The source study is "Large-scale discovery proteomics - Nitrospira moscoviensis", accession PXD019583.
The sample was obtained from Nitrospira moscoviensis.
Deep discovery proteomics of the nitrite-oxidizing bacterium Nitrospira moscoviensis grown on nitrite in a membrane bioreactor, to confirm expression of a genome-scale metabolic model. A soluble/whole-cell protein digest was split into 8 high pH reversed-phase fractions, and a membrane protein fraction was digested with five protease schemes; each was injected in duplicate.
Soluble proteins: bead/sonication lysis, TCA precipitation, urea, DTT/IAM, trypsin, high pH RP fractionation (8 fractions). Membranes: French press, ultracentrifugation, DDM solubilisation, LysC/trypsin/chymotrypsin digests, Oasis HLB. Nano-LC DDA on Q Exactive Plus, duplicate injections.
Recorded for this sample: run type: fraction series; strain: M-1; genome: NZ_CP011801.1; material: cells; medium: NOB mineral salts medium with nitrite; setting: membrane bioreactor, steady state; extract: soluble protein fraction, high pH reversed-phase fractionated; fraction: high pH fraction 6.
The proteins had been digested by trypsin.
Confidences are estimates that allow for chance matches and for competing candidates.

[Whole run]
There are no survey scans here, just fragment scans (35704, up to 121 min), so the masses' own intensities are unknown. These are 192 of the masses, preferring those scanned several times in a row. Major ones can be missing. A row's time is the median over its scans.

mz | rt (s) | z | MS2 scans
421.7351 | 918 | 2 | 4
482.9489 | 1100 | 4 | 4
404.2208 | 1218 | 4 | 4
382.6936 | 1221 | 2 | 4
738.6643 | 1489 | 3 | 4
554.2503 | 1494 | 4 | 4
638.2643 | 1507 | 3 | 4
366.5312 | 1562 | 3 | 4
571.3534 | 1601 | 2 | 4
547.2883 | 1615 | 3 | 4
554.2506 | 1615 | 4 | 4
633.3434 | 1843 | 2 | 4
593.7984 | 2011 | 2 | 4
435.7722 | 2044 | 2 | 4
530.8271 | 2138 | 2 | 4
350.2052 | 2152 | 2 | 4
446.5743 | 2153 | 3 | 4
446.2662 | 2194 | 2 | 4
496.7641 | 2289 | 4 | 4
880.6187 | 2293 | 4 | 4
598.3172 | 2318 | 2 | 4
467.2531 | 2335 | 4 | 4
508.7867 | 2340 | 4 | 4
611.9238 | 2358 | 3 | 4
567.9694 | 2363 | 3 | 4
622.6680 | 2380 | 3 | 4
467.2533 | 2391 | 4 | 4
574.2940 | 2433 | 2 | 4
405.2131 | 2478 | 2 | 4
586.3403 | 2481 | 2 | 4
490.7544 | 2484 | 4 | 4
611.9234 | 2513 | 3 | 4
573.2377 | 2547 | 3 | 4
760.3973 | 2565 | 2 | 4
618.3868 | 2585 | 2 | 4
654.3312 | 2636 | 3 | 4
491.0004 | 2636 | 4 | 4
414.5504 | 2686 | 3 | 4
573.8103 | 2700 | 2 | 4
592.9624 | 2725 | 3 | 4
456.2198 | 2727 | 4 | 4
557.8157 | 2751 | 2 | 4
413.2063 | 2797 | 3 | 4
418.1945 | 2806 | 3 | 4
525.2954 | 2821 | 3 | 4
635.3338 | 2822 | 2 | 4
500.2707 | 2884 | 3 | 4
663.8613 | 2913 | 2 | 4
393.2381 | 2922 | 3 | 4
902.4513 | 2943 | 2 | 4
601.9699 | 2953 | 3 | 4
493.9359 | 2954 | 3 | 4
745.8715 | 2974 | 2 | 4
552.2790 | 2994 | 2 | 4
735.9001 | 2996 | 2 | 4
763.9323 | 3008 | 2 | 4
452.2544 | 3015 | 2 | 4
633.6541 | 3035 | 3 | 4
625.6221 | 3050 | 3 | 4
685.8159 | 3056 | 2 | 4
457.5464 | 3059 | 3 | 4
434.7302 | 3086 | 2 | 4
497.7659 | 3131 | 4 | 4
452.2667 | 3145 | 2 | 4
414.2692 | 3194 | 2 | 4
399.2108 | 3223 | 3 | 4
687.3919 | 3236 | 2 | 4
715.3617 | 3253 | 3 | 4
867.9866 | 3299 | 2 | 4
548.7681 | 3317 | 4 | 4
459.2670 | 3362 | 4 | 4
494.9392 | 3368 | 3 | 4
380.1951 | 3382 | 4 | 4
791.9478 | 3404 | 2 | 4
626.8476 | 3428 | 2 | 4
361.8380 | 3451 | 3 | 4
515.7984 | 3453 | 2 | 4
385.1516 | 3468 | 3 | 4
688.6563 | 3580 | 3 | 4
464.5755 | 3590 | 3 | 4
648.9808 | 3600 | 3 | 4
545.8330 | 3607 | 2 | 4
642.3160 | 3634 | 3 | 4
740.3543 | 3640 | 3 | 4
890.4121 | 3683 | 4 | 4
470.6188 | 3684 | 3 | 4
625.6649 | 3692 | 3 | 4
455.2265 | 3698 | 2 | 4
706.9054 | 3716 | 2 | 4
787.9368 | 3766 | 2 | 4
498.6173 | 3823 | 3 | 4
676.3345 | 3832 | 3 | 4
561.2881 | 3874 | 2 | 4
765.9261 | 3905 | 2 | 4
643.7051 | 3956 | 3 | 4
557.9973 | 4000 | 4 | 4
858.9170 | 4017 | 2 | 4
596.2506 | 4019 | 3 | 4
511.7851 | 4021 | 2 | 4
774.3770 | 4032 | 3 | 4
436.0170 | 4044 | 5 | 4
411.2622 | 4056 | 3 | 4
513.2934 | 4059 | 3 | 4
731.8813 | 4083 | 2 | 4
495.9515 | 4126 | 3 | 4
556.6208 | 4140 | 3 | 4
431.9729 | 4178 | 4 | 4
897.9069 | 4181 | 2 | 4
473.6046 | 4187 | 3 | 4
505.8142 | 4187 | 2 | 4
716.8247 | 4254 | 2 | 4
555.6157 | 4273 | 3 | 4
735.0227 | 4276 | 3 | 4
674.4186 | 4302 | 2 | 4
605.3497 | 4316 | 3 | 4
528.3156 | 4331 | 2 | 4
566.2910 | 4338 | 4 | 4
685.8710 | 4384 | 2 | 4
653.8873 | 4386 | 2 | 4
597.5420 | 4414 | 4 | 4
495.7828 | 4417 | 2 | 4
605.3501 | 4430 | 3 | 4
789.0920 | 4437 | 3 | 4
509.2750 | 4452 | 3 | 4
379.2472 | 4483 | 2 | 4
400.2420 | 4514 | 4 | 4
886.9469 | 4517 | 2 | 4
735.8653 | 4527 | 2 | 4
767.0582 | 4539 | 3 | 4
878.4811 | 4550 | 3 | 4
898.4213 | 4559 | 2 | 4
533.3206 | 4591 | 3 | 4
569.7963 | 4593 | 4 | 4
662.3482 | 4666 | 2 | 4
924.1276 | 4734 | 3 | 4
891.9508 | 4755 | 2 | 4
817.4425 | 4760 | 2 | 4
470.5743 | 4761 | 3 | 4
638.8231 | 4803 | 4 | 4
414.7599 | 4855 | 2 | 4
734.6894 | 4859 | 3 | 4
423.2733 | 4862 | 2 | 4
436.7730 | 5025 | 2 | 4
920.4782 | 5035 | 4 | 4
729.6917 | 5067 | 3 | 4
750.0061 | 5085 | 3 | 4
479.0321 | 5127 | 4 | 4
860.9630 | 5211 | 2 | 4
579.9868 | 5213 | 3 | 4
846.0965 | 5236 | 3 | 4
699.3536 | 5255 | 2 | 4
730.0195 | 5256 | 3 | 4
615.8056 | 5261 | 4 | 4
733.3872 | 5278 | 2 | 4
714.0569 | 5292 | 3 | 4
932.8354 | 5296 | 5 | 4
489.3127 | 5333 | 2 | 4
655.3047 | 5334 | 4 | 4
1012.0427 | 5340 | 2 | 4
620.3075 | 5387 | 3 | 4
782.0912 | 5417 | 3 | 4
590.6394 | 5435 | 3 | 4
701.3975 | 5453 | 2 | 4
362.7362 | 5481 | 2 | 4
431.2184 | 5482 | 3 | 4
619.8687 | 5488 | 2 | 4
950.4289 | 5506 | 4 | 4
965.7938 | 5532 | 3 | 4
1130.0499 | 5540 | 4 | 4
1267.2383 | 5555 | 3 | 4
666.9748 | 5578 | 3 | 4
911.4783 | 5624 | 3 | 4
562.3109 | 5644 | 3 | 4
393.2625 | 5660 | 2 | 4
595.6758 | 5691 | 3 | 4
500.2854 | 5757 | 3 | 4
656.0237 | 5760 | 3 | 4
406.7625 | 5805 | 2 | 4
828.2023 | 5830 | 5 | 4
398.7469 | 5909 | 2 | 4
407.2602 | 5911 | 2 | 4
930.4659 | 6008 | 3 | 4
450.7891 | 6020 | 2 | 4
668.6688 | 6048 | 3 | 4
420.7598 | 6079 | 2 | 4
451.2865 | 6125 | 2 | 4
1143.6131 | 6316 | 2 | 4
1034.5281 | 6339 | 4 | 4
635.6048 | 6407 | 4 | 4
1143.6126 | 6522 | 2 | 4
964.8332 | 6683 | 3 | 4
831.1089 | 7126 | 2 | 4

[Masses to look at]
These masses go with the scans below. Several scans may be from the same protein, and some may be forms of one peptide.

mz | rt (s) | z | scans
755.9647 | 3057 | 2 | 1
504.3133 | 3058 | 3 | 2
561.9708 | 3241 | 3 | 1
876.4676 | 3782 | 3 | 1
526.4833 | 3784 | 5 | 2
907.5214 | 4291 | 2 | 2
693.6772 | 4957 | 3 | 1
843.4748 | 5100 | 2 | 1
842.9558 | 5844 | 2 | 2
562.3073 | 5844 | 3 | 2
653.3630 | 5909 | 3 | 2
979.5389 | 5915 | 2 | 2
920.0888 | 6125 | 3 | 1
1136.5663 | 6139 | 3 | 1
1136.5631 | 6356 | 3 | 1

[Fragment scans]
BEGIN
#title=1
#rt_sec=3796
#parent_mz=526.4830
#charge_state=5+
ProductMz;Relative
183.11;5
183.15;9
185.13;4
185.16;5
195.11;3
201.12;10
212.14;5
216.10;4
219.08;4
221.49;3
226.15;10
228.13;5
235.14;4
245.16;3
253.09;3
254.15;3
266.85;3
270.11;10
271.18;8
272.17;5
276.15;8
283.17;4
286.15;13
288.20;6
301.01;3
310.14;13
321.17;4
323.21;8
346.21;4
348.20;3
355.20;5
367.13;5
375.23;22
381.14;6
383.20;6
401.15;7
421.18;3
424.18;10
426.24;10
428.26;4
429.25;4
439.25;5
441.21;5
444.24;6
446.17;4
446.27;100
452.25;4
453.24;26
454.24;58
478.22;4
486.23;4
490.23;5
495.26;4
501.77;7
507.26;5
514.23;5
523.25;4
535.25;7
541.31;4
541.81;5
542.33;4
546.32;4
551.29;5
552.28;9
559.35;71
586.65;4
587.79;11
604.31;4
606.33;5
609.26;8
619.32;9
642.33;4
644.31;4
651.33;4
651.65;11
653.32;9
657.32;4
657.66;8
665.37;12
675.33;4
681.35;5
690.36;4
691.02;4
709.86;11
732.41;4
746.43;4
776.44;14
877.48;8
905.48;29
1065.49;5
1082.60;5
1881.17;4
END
Peaks accounted for: {"y2": 288.20, "y3": 375.23, "y4": 446.27, "y5": 559.35, "y10^2": 541.31, "b2": 286.15, "b3": 383.20, "b4": 454.24, "b5": 551.29, "b5^2": 276.15, "b7": 776.44, "b8": 905.48, "b8^2": 453.24, "b9^2": 501.77, "b11^2": 587.79, "b12^2": 653.32, "b13^2": 709.86, "b17^3": 619.32, "b18^3": 657.32, "b19^3": 690.36, "y2-NH3": 271.18, "y4-H2O": 428.26, "y4-NH3": 429.25, "y5-NH3": 542.33, "b8-H2O^2": 444.24, "b12-H2O^2": 644.31, "a4": 426.24, "a8": 877.48, "internal-SL-H2O": 183.11, "internal-LA": 185.13, "internal-PP": 195.11, "internal-SL": 201.12, "internal-PK": 226.15, "internal-PGD": 270.11, "internal-PPD": 310.14, "internal-PPK": 323.21, "internal-PKE": 355.20, "internal-PGDM": 401.15, "internal-PPDN": 424.18, "internal-PPKE": 452.25, "internal-PGDMI": 514.23, "internal-PPDNV": 523.25, "internal-PPKEPG": 606.33, "internal-PGDMIK": 642.33, "y10^2 M+1": 541.81, "b18^3 M+1": 657.66}
Leading candidate: REPAPPKEPGDMIKPPDNVLASLR as its M+1 isotope
Estimated probability: 0.99
Source protein: Putative periplasmic serine endoprotease DegP-like (htrA, A0A0K2GGK4)

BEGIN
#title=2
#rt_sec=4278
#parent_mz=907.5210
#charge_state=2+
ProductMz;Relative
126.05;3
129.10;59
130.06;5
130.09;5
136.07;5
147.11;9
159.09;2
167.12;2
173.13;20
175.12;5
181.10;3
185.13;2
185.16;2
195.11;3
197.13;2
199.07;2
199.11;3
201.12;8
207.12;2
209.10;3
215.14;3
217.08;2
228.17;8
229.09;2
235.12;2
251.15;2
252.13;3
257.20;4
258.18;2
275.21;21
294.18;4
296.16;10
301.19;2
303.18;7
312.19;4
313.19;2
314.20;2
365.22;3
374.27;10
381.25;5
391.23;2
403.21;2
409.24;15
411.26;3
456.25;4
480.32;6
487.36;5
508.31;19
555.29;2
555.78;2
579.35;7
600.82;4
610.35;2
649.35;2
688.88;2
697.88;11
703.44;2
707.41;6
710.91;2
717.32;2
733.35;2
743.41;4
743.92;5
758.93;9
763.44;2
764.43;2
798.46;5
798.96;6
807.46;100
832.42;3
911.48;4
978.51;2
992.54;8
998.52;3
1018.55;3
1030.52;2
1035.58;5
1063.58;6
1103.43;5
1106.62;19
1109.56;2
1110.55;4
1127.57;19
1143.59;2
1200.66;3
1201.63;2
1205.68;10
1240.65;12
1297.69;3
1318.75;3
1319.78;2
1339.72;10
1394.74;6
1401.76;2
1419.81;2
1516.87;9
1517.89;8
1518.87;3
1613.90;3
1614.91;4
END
Peaks accounted for: {"y1": 147.11, "y2": 275.21, "y3": 374.27, "y4": 487.36, "y6": 703.44, "y9": 1035.58, "y10": 1106.62, "y11": 1205.68, "y12": 1318.75, "y13": 1419.81, "y14": 1516.87, "y14^2": 758.93, "y15^2": 807.46, "b2": 201.12, "y1-H2O": 129.10, "y1-NH3": 130.09, "y2-H2O": 257.20, "y2-NH3": 258.18, "y9-NH3": 1018.55, "y15-H2O^2": 798.46, "a2": 173.13, "internal-VPP": 294.18, "internal-PPT": 296.16, "internal-PTL": 312.19, "internal-TLV": 314.20, "internal-PPTL": 409.24, "internal-PTLV": 411.26, "internal-PPTLV": 508.31, "internal-PPTLVA": 579.35, "internal-PTLVAQ": 610.35, "y15-H2O^2 M+1": 798.96}
Leading candidate: TVPPTLVAQGFSEIVKK
Estimated probability: 0.99
Source protein: Putative periplasmic serine endoprotease DegP-like (htrA, A0A0K2GGK4)

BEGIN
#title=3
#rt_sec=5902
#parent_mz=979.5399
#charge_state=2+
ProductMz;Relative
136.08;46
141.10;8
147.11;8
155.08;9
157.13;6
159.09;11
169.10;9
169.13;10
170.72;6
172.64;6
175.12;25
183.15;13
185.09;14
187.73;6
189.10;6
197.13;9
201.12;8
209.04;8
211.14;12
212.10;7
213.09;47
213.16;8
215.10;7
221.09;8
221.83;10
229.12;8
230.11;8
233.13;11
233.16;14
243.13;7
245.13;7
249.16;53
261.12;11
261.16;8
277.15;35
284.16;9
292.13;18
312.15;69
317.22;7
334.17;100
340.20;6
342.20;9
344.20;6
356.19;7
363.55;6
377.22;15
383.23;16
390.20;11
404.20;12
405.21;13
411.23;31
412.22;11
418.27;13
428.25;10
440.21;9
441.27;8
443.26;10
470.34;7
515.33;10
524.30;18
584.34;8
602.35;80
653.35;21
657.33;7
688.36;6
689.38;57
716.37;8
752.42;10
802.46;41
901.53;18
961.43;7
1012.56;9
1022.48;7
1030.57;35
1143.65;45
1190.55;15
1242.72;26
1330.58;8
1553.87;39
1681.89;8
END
Peaks accounted for: {"y1": 147.11, "y3": 317.22, "y4": 418.27, "y6": 602.35, "y7": 689.38, "y8": 802.46, "y9": 901.53, "y10": 1030.57, "y11": 1143.65, "y12": 1242.72, "y15": 1553.87, "b2": 277.15, "b3": 334.17, "b4": 405.21, "y6-H2O": 584.34, "y10-H2O": 1012.56, "a2": 249.16, "a4": 377.22, "internal-AP-CO": 141.10, "internal-AP": 169.10, "internal-SP": 185.09, "internal-LS": 201.12, "internal-PD": 213.09, "internal-VI": 213.16, "internal-DV": 215.10, "internal-YG": 221.09, "internal-EV": 229.12, "internal-IE": 243.13, "internal-YGA": 292.13, "internal-PDV": 312.15, "internal-VIE": 342.20, "internal-PDVV": 411.23, "internal-PDVVI": 524.30, "internal-PDVVIE": 653.35, "imm(Y)": 136.08}
Leading candidate: IYGAPDVVIEVLSPSTGLK
Estimated probability: 0.99
Source protein: Putative restriction endonuclease domain-containing protein (NITMOv2_3523, A0A0K2GG39)

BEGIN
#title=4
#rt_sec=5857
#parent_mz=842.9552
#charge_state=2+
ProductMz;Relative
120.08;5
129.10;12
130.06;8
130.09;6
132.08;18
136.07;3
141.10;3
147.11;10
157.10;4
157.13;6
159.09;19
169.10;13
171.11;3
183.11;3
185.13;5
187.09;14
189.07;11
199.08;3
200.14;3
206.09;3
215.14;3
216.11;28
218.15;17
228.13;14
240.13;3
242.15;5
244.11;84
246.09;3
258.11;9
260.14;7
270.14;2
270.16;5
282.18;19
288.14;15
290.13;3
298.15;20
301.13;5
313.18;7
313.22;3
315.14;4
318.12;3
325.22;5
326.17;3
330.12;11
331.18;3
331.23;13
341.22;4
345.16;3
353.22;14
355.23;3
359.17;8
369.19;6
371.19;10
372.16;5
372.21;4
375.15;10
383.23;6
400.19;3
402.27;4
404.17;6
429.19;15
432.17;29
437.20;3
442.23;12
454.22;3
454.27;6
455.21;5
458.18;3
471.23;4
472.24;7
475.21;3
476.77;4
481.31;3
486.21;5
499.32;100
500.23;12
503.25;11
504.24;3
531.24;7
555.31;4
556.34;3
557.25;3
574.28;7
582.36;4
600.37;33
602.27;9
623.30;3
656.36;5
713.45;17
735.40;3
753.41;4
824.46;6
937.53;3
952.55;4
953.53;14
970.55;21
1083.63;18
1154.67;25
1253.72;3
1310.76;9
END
Peaks accounted for: {"y1": 147.11, "y2": 218.15, "y3": 331.23, "y4": 402.27, "y5": 499.32, "y6": 600.37, "y7": 713.45, "y9": 970.55, "y10": 1083.63, "y11": 1154.67, "y13": 1310.76, "b2": 244.11, "b3": 375.15, "b4": 432.17, "b5": 531.24, "b6": 602.27, "y1-H2O": 129.10, "y1-NH3": 130.09, "y2-H2O": 200.14, "y3-H2O": 313.22, "y9-H2O": 952.55, "y9-NH3": 953.53, "y9-H2O^2": 476.77, "a2": 216.11, "a4": 404.17, "a6": 574.28, "internal-PA-CO": 141.10, "internal-GV": 157.10, "internal-AI-CO": 157.13, "internal-PA": 169.10, "internal-VA": 171.11, "internal-AI": 185.13, "internal-MG": 189.07, "internal-IT": 215.14, "internal-GVA": 228.13, "internal-IQ": 242.15, "internal-QE": 258.11, "internal-PAL": 282.18, "internal-MGV": 288.14, "internal-WM-CO": 290.13, "internal-AIQ": 313.18, "internal-WM": 318.12, "internal-GVAI": 341.22, "internal-PALA": 353.22, "internal-MGVA": 359.17, "internal-IQE": 371.19, "internal-ITPA": 383.23, "internal-AIQE": 442.23, "internal-QEIT": 472.24, "imm(W)": 159.09}
Leading candidate: GWMGVAIQEITPALAK
Estimated probability: 0.99
Source protein: Putative periplasmic serine endoprotease DegP-like (htrA, A0A0K2GGK4)

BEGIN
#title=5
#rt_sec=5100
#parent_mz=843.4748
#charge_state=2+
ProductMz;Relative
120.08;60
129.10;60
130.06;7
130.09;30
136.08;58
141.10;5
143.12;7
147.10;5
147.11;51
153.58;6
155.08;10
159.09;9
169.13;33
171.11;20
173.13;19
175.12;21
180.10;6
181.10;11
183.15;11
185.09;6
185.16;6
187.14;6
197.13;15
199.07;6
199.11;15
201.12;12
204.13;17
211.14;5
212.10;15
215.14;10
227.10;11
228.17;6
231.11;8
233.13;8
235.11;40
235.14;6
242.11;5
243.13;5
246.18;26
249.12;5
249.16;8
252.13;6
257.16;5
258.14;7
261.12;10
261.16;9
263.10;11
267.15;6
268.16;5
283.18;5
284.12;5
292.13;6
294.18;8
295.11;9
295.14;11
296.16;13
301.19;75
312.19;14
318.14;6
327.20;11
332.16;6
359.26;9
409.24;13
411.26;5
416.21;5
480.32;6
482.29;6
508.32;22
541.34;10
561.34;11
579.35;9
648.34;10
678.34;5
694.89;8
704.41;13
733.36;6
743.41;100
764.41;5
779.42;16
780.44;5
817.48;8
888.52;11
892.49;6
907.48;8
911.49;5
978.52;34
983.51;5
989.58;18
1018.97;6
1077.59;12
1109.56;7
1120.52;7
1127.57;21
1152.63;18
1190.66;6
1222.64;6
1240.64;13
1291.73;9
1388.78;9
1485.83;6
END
Compared with scan 2, this peptide measures about 128.09 Da lighter. Recurring here: scan 2's b2 and y1. Moved by the same mass: that scan's y3 to 246.18 (y2 here), y4 to 359.26 (y3 here), y9 to 907.48 (y8 here), y10 to 978.52 (y9 here), y11 to 1077.59 (y10 here).
Peaks accounted for: {"y1": 147.11, "y2": 246.18, "y3": 359.26, "y7": 779.42, "y8": 907.48, "y9": 978.52, "y10": 1077.59, "y11": 1190.66, "y12": 1291.73, "y13": 1388.78, "y13^2": 694.89, "y14": 1485.83, "y14^2": 743.41, "b2": 201.12, "y1-H2O": 129.10, "y1-NH3": 130.09, "y2-H2O": 228.17, "y6-H2O": 704.41, "a2": 173.13, "internal-VPP": 294.18, "internal-PPT": 296.16, "internal-PTL": 312.19, "internal-PPTL": 409.24, "internal-PTLV": 411.26, "internal-PPTLVA": 579.35, "imm(F)": 120.08}
Leading candidate: TVPPTLVAQGFSEIVK
Estimated probability: 0.99
Source protein: Putative periplasmic serine endoprotease DegP-like (htrA, A0A0K2GGK4)

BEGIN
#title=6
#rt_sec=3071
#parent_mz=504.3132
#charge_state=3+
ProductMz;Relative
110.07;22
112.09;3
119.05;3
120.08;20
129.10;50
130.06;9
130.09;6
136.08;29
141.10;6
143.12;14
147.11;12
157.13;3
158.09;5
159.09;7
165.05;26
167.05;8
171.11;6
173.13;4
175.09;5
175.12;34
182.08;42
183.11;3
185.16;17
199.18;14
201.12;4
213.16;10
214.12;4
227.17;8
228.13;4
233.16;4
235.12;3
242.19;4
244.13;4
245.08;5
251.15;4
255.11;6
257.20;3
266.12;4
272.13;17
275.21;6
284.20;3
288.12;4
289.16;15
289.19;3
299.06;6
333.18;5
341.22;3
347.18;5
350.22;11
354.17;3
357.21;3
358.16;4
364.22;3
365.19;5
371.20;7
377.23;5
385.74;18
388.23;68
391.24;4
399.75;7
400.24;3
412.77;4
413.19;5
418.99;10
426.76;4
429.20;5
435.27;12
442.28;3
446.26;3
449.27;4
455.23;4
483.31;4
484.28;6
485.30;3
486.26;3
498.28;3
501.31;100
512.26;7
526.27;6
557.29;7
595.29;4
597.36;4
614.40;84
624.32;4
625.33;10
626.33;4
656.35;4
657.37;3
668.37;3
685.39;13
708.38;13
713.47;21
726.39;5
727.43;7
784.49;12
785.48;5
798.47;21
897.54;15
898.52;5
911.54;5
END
Peaks accounted for: {"y1": 175.12, "y2": 289.16, "y3": 388.23, "y4": 501.31, "y5": 614.40, "y6": 713.47, "y7": 784.49, "b2": 242.19, "b6": 727.43, "b6^2": 364.22, "b7": 798.47, "b7^2": 399.75, "b8": 897.54, "b8^2": 449.27, "y1-NH3": 158.09, "y2-NH3": 272.13, "y3-NH3": 371.20, "y4-H2O": 483.31, "y4-NH3": 484.28, "internal-AV-CO": 143.12, "internal-AV": 171.11, "internal-VL-CO": 185.16, "internal-LL-CO": 199.18, "internal-VL": 213.16, "internal-VN": 214.12, "internal-LL": 227.17, "internal-KD": 244.13, "internal-DE": 245.08, "internal-KK": 257.20, "internal-LAV": 284.20, "internal-DEL": 358.16, "internal-DELA": 429.20, "imm(R-NH3)": 112.09}
Leading candidate: IKKDELAVLLVNR
Estimated probability: 0.98
Source protein: Putative periplasmic serine endoprotease DegP-like (htrA, A0A0K2GGK4)

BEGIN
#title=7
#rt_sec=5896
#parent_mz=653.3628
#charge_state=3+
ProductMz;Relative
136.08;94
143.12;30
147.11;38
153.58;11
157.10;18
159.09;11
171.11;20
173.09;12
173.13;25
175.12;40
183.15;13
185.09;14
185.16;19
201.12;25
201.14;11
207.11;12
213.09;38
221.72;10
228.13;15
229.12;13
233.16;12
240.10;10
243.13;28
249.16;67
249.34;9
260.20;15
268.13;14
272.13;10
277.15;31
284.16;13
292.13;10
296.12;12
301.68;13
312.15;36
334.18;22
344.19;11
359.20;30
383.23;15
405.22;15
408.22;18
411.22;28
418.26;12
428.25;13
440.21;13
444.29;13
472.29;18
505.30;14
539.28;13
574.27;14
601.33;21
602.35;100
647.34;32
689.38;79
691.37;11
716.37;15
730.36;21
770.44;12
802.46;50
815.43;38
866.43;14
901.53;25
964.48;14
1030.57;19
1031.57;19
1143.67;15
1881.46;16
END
Same neutral mass as scan 3, at another charge and at about the same time. Shared peaks include scan 3's y1, y4, y6, y7, y8, y9, y10 and y11.
Peaks accounted for: {"y1": 147.11, "y2": 260.20, "y4": 418.26, "y5": 505.30, "y6": 602.35, "y6^2": 301.68, "y7": 689.38, "y8": 802.46, "y9": 901.53, "y10": 1030.57, "y11": 1143.67, "b2": 277.15, "b3": 334.18, "b4": 405.22, "b7": 716.37, "b8": 815.43, "y4-NH3^2": 201.12, "a2": 249.16, "internal-GL-CO": 143.12, "internal-SP-CO": 157.10, "internal-GL": 171.11, "internal-SP": 185.09, "internal-PD": 213.09, "internal-EV": 229.12, "internal-IE": 243.13, "internal-SPS": 272.13, "internal-YGA": 292.13, "internal-PDV": 312.15, "internal-PDVV": 411.22, "imm(Y)": 136.08}
Leading candidate: IYGAPDVVIEVLSPSTGLK
Estimated probability: 0.99
Source protein: Putative restriction endonuclease domain-containing protein (NITMOv2_3523, A0A0K2GG39)
Another precursor seems to contribute: IPVFVVDPESFEEIPSR (3+, m/z 654.00): y1 175.12, y3 359.20, y4 472.29, y5 601.33, b7 770.44

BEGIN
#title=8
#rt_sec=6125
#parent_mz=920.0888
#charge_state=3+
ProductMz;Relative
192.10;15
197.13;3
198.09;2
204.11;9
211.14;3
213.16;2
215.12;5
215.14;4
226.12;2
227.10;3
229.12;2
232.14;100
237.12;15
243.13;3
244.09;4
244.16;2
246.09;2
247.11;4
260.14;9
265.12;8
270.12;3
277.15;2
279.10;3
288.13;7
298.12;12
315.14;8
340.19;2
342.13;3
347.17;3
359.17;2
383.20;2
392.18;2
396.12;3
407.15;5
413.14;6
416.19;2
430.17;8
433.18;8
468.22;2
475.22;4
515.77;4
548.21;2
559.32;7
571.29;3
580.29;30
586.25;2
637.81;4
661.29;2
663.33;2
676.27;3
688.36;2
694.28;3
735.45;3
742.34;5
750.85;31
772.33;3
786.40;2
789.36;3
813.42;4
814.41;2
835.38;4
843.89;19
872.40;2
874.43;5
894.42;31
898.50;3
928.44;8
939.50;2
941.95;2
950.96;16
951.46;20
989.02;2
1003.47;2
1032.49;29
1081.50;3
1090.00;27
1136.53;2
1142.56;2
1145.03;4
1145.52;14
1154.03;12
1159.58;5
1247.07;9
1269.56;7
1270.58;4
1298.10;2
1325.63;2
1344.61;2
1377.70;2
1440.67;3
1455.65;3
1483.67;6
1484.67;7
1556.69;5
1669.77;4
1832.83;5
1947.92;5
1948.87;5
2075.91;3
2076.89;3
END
Peaks accounted for: {"y2": 232.14, "y3": 347.17, "y5": 559.32, "y6": 688.36, "y7": 874.43, "y8^2": 515.77, "y9": 1159.58, "y9^2": 580.29, "y10^2": 637.81, "y12^2": 750.85, "y13^2": 843.89, "y14^2": 894.42, "y15^2": 950.96, "y16^2": 1032.49, "y17^2": 1090.00, "y18^2": 1154.03, "y19^2": 1247.07, "b2": 265.12, "b5": 694.28, "y9-NH3": 1142.56, "y9-H2O^2": 571.29, "y12-NH3^2": 742.34, "y13-NH3^2": 835.38, "y15-H2O^2": 941.95, "y18-H2O^2": 1145.03, "y18-NH3^2": 1145.52, "b2-H2O": 247.11, "b3-H2O": 433.18, "b5-H2O": 676.27, "a2": 237.12, "internal-LT-H2O": 197.13, "internal-VI": 213.16, "internal-LT": 215.14, "internal-PE": 227.10, "internal-EV": 229.12, "internal-QD": 244.09, "internal-TW-CO": 260.14, "internal-TW-H2O": 270.12, "internal-YL": 277.15, "internal-DY": 279.10, "internal-TW": 288.13, "internal-WQ": 315.14, "internal-PED": 342.13, "internal-DYL": 392.18, "internal-QDY": 407.15, "internal-TWQ": 416.19, "internal-WQD": 430.17, "y15^2 M+1": 951.46}
Leading candidate: YTWQDYLTWPEDERWEVIDGR as its M+1 isotope
Estimated probability: 0.99
Source protein: Putative restriction endonuclease domain-containing protein (NITMOv2_3523, A0A0K2GG39)

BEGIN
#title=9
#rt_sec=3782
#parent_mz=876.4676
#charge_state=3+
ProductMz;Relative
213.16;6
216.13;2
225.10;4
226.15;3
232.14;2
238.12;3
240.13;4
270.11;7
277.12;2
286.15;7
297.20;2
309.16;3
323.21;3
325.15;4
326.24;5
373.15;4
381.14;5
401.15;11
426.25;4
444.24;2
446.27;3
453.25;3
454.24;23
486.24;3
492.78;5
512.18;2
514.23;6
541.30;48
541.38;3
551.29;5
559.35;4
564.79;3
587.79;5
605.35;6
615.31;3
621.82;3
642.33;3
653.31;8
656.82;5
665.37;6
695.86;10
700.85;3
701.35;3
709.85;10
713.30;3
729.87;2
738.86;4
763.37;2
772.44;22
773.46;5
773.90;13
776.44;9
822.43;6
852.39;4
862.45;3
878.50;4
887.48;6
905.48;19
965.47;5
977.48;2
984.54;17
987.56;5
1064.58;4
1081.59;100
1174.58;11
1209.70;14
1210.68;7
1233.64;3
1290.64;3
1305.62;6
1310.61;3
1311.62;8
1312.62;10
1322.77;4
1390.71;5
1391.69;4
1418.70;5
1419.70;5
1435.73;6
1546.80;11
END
Peaks accounted for: {"y4": 446.27, "y5": 559.35, "y8": 887.48, "y9": 984.54, "y9^2": 492.78, "y10": 1081.59, "y10^2": 541.30, "y11": 1209.70, "y11^2": 605.35, "y12": 1322.77, "b2": 286.15, "b4": 454.24, "b5": 551.29, "b7": 776.44, "b8": 905.48, "b8^2": 453.25, "b11": 1174.58, "b11^2": 587.79, "b12": 1305.62, "b12^2": 653.31, "b13": 1418.70, "b13^2": 709.85, "b14": 1546.80, "b14^2": 773.90, "b15^2": 822.43, "y10-NH3": 1064.58, "b8-H2O^2": 444.24, "b13-H2O^2": 700.85, "b13-NH3^2": 701.35, "b16-NH3^2": 862.45, "a4": 426.25, "a13": 1390.71, "internal-VL": 213.16, "internal-PK": 226.15, "internal-PGD": 270.11, "internal-PGDM": 401.15, "internal-PGDMI": 514.23, "internal-PGDMIK": 642.33, "b13 M+1": 1419.70}
Leading candidate: REPAPPKEPGDMIKPPDNVLASLR
Estimated probability: 0.99
Source protein: Putative periplasmic serine endoprotease DegP-like (htrA, A0A0K2GGK4)

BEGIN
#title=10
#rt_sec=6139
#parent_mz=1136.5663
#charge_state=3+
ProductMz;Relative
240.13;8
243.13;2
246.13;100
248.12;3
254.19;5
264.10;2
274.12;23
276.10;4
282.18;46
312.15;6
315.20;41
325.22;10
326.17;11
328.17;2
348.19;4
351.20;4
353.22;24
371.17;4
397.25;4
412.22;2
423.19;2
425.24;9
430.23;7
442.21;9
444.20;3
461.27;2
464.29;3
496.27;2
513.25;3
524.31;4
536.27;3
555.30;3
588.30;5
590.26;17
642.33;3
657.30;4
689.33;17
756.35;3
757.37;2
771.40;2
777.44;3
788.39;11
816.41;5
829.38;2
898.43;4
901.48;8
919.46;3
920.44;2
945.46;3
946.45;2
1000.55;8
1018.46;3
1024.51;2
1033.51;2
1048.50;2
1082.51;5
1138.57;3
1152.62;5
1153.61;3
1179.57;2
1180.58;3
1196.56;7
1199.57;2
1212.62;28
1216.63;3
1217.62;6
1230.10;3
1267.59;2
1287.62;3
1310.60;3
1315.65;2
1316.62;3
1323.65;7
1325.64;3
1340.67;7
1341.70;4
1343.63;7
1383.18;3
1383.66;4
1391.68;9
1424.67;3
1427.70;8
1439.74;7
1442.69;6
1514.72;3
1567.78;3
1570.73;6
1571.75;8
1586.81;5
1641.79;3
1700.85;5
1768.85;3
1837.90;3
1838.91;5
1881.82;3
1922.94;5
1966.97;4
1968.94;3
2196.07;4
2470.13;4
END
Peaks accounted for: {"y3": 315.20, "y4": 430.23, "y5": 590.26, "y6": 689.33, "y7": 788.39, "y8": 901.48, "y9": 1000.55, "y11": 1212.62, "y12": 1340.67, "y13": 1439.74, "y14": 1586.81, "y15": 1700.85, "y16": 1837.90, "y16^2": 919.46, "y17": 1966.97, "y20^2": 1179.57, "y24^2": 1391.68, "y28^2": 1567.78, "b2": 274.12, "b3": 371.17, "b4": 442.21, "b5": 555.30, "b17": 1968.94, "b19": 2196.07, "y4-H2O": 412.22, "y12-NH3": 1323.65, "y24-NH3^2": 1383.18, "b20-NH3^2": 1138.57, "a2": 246.13, "internal-IPA": 282.18, "internal-PDV": 312.15, "internal-PLD": 326.17, "internal-PAIA": 353.22, "internal-PLDV": 425.24, "internal-PDVLV": 524.31, "internal-PLDVY": 588.30, "y16 M+1": 1838.91}
Leading candidate: C(cam)IPAIAPLDVYLDEHNFVQPDVLVVC(cam)DPAK
Estimated probability: 0.99
Source protein: Putative restriction endonuclease domain-containing protein (NITMOv2_3523, A0A0K2GG39)

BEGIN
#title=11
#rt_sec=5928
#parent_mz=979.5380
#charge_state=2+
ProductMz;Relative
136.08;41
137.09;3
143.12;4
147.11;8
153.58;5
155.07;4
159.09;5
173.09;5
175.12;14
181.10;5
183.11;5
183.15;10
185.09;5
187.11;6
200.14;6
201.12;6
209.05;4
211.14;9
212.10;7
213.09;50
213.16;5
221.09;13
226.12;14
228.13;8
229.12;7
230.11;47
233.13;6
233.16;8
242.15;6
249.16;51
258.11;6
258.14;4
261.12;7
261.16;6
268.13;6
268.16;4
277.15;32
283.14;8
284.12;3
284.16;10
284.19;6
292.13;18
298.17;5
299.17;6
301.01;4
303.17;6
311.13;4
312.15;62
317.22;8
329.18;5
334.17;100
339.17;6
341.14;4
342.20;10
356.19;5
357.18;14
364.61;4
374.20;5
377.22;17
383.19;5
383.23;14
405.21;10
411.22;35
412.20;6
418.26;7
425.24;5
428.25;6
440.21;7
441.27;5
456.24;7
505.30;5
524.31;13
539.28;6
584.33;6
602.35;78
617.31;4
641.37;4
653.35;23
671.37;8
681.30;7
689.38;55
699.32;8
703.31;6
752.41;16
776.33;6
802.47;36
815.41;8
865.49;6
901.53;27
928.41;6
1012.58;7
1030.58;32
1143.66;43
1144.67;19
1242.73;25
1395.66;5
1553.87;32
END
The same precursor as scan 3 and at about the same time. Recurring here: that scan's y6, y7, y8, y9, y10, y11, y12 and y15.
Peaks accounted for: {"y1": 147.11, "y3": 317.22, "y4": 418.26, "y5": 505.30, "y6": 602.35, "y7": 689.38, "y8": 802.47, "y9": 901.53, "y10": 1030.58, "y11": 1143.66, "y12": 1242.73, "y15": 1553.87, "b2": 277.15, "b3": 334.17, "b4": 405.21, "b8": 815.41, "y6-H2O": 584.33, "y7-H2O": 671.37, "a2": 249.16, "a4": 377.22, "internal-LS-H2O": 183.11, "internal-SP": 185.09, "internal-LS": 201.12, "internal-PD": 213.09, "internal-VI": 213.16, "internal-YG": 221.09, "internal-GAP": 226.12, "internal-EV": 229.12, "internal-APD": 284.12, "internal-YGA": 292.13, "internal-LSP": 298.17, "internal-PDV": 312.15, "internal-GAPD": 341.14, "internal-VIE": 342.20, "internal-PDVV": 411.22, "internal-VVIE": 441.27, "internal-PSTGL": 456.24, "internal-PDVVI": 524.31, "internal-PDVVIE": 653.35, "imm(Y)": 136.08}
Leading candidate: IYGAPDVVIEVLSPSTGLK
Estimated probability: 0.99
Source protein: Putative restriction endonuclease domain-containing protein (NITMOv2_3523, A0A0K2GG39)

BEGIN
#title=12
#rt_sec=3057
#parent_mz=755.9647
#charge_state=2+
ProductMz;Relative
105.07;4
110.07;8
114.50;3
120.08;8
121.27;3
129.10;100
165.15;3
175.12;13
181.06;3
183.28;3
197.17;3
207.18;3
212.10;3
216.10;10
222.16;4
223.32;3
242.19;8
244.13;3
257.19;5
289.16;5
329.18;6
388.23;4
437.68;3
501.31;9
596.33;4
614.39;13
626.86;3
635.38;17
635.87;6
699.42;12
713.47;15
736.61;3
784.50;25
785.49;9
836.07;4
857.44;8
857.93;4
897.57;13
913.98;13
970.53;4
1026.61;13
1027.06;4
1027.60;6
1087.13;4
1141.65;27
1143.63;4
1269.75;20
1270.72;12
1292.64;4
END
Same neutral mass as scan 6, at another charge and at about the same time. Shared peaks include that scan's b2, y1, y2, y3, y4, y5, y6 and y7.
Peaks accounted for: {"y1": 175.12, "y2": 289.16, "y3": 388.23, "y4": 501.31, "y5": 614.39, "y6": 713.47, "y7": 784.50, "y9": 1026.61, "y10": 1141.65, "y11": 1269.75, "y11^2": 635.38, "y12^2": 699.42, "b2": 242.19, "y11-NH3^2": 626.86, "b5-H2O": 596.33, "internal-KD": 244.13, "internal-KK": 257.19}
Leading candidate: IKKDELAVLLVNR
Estimated probability: 0.99
Source protein: Putative periplasmic serine endoprotease DegP-like (htrA, A0A0K2GGK4)

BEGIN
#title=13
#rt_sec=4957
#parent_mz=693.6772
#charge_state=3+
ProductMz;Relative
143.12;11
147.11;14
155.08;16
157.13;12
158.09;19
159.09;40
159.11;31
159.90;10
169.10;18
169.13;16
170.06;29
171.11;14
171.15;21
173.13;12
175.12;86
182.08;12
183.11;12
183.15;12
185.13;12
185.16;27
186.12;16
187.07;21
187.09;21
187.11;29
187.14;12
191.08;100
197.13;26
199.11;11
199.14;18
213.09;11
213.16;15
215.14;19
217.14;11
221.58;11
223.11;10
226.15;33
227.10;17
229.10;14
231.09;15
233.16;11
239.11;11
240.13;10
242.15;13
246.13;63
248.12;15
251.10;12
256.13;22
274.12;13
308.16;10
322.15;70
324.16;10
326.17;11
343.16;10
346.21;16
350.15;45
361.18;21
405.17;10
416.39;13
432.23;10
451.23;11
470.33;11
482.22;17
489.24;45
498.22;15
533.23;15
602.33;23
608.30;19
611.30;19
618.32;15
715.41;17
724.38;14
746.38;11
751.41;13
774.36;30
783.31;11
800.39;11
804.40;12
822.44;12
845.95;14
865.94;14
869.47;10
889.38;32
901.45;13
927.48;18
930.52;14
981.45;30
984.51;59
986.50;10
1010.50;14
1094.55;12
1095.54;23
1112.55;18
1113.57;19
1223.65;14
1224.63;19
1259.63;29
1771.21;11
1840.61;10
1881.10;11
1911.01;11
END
Peaks accounted for: {"y1": 175.12, "y3": 361.18, "y5": 489.24, "y6": 602.33, "y7": 715.41, "y9": 927.48, "y10": 984.51, "y11": 1112.55, "y12": 1259.63, "b2": 350.15, "b9": 1095.54, "y1-NH3": 158.09, "y11-H2O": 1094.55, "y16-NH3^2": 800.39, "a2": 322.15, "internal-LGA": 242.15, "internal-PDL": 326.17, "internal-LDGG": 343.16, "imm(W)": 159.09}
Leading candidate: YWLDGGKFQGPDLLGAGER
Estimated probability: 0.99
Source protein: Putative restriction endonuclease domain-containing protein (NITMOv2_3523, A0A0K2GG39)

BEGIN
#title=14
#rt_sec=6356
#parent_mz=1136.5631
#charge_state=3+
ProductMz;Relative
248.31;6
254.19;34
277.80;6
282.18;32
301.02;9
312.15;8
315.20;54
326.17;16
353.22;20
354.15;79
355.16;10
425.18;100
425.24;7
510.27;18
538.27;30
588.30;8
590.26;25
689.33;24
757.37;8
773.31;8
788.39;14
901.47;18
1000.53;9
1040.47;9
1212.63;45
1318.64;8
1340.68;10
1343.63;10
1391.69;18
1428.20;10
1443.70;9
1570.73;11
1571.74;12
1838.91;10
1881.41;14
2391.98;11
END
The same precursor as scan 10, but 4 min later. Recurring here: scan 10's y5, y6, y7, y8, y9, y11, y12 and y24^2.
Peaks accounted for: {"y3": 315.20, "y5": 590.26, "y6": 689.33, "y7": 788.39, "y8": 901.47, "y9": 1000.53, "y11": 1212.63, "y12": 1340.68, "y24^2": 1391.69, "internal-IPA": 282.18, "internal-PDV": 312.15, "internal-PLD": 326.17, "internal-PAIA": 353.22, "internal-PLDV": 425.24, "internal-PLDVY": 588.30}
Leading candidate: C(cam)IPAIAPLDVYLDEHNFVQPDVLVVC(cam)DPAK
Estimated probability: 0.90
Source protein: Putative restriction endonuclease domain-containing protein (NITMOv2_3523, A0A0K2GG39)

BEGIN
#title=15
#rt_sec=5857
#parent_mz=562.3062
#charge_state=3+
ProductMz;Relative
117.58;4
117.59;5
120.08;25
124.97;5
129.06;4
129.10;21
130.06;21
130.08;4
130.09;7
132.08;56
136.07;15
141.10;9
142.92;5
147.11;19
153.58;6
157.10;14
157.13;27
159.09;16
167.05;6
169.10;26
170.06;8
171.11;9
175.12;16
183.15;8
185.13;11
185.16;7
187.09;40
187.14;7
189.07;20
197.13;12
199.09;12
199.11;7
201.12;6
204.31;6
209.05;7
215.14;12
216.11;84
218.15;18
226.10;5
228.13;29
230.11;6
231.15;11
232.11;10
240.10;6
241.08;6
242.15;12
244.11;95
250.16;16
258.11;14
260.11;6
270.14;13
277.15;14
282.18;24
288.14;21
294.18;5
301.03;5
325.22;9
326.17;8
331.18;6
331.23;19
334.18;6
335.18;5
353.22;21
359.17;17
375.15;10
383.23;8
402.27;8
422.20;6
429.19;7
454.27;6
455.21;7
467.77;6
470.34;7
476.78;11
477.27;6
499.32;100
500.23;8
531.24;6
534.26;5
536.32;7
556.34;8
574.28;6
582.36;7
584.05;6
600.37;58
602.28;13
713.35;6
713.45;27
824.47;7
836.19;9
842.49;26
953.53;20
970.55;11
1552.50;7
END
The same neutral mass as scan 4, in a different charge state and at about the same time. Recurring here: scan 4's y1, y2, y3, y4, y5, y6, y7 and y9.
Peaks accounted for: {"y1": 147.11, "y2": 218.15, "y3": 331.23, "y4": 402.27, "y5": 499.32, "y5^2": 250.16, "y6": 600.37, "y7": 713.45, "y8": 842.49, "y9": 970.55, "b2": 244.11, "b3": 375.15, "b5": 531.24, "b6": 602.28, "y1-H2O": 129.10, "y1-NH3": 130.09, "y2-NH3": 201.12, "y6-H2O": 582.36, "y9-NH3": 953.53, "y9-H2O^2": 476.78, "b2-H2O": 226.10, "a2": 216.11, "a6": 574.28, "internal-PA-CO": 141.10, "internal-GV": 157.10, "internal-AI-CO": 157.13, "internal-PA": 169.10, "internal-VA": 171.11, "internal-AI": 185.13, "internal-IT-CO": 187.14, "internal-MG": 189.07, "internal-IT-H2O": 197.13, "internal-TP": 199.11, "internal-IT": 215.14, "internal-GVA": 228.13, "internal-QE-CO": 230.11, "internal-QE-H2O": 240.10, "internal-IQ": 242.15, "internal-QE": 258.11, "internal-TPA": 270.14, "internal-PAL": 282.18, "internal-MGV": 288.14, "internal-PALA": 353.22, "internal-MGVA": 359.17, "internal-ITPA": 383.23, "imm(W)": 159.09}
Leading candidate: GWMGVAIQEITPALAK
Estimated probability: 0.99
Source protein: Putative periplasmic serine endoprotease DegP-like (htrA, A0A0K2GGK4)

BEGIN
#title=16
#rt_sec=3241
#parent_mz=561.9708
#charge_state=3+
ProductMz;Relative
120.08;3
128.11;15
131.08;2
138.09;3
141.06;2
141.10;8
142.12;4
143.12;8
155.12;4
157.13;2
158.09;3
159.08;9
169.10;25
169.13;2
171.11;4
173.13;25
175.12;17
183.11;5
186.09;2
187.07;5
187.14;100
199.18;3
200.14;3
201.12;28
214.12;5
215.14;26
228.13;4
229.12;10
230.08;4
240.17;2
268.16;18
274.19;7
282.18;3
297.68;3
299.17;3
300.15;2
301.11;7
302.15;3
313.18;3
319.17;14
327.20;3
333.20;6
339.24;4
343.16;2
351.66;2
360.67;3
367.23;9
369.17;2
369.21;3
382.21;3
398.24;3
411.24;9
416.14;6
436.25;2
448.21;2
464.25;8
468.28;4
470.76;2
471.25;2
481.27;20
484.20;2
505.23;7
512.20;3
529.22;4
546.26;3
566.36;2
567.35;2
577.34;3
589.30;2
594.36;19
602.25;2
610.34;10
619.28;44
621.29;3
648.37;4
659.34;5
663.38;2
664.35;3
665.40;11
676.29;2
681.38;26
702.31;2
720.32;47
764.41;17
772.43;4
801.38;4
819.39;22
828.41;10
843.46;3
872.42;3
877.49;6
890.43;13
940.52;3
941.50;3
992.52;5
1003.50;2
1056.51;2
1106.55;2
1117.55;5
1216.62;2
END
Peaks accounted for: {"y1": 175.12, "y3": 319.17, "y4": 448.21, "y5": 505.23, "y7": 619.28, "y8": 720.32, "y8^2": 360.67, "y9": 819.39, "y10": 890.43, "y12": 1117.55, "y13": 1216.62, "b2": 201.12, "b4": 369.21, "b5": 468.28, "b6": 567.35, "y1-NH3": 158.09, "y3-NH3": 302.15, "y7-NH3": 602.25, "y8-H2O": 702.31, "y8-H2O^2": 351.66, "y9-H2O": 801.38, "y10-H2O": 872.42, "b2-H2O": 183.11, "b7-H2O": 663.38, "a2": 173.13, "internal-PAV": 268.16, "internal-NIA": 299.17, "internal-GGGE": 301.11, "internal-VVN": 313.18, "internal-VNI": 327.20, "internal-PAVV": 367.23, "internal-VNIA": 398.24, "internal-PAVVN": 481.27, "internal-PAVVNI": 594.36}
Leading candidate: VTPAVVNIAVTGGGEGSR
Estimated probability: 0.99
Source protein: Putative periplasmic serine endoprotease DegP-like (htrA, A0A0K2GGK4)
Another precursor seems to contribute: TLLDANDLM(ox)AQAHVR (3+, m/z 561.95): b2 215.14, y2 274.19, y3 411.24, y5 610.34, y6 681.38, y7 828.41, y8 941.50

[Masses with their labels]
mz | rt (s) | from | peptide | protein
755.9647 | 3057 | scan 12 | IKKDELAVLLVNR | htrA
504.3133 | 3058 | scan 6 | IKKDELAVLLVNR | htrA
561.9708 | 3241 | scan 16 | VTPAVVNIAVTGGGEGSR | htrA
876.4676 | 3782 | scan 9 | REPAPPKEPGDMIKPPDNVLASLR | htrA
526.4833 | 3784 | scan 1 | REPAPPKEPGDMIKPPDNVLASLR as its M+1 isotope | htrA
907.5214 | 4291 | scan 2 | TVPPTLVAQGFSEIVKK | htrA
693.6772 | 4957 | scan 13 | YWLDGGKFQGPDLLGAGER | Putative restriction endonuclease domain-containing protein (A0A0K2GG39)
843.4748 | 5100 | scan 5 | TVPPTLVAQGFSEIVK | htrA
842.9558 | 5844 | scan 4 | GWMGVAIQEITPALAK | htrA
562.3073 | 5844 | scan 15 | GWMGVAIQEITPALAK | htrA
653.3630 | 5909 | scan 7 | IYGAPDVVIEVLSPSTGLK | Putative restriction endonuclease domain-containing protein (A0A0K2GG39)
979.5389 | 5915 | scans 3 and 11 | IYGAPDVVIEVLSPSTGLK | Putative restriction endonuclease domain-containing protein (A0A0K2GG39)
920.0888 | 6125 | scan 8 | YTWQDYLTWPEDERWEVIDGR as its M+1 isotope | Putative restriction endonuclease domain-containing protein (A0A0K2GG39)
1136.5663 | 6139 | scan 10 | C(cam)IPAIAPLDVYLDEHNFVQPDVLVVC(cam)DPAK | Putative restriction endonuclease domain-containing protein (A0A0K2GG39)
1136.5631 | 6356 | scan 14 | C(cam)IPAIAPLDVYLDEHNFVQPDVLVVC(cam)DPAK | Putative restriction endonuclease domain-containing protein (A0A0K2GG39)

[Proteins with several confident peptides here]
- Scans 1, 2, 4, 5, 6, 9, 12, 15 and 16: 6 peptides of Putative periplasmic serine endoprotease DegP-like (htrA, A0A0K2GGK4). These scans cover residues 35-69, 289-304, 393-416 and 480-492 of its 504 residues.
- Scans 3, 7, 8, 10, 11, 13 and 14: 4 peptides of Putative restriction endonuclease domain-containing protein (NITMOv2_3523, A0A0K2GG39). These scans cover residues 13-33, 65-94, 99-117 and 147-165 of its 197 residues.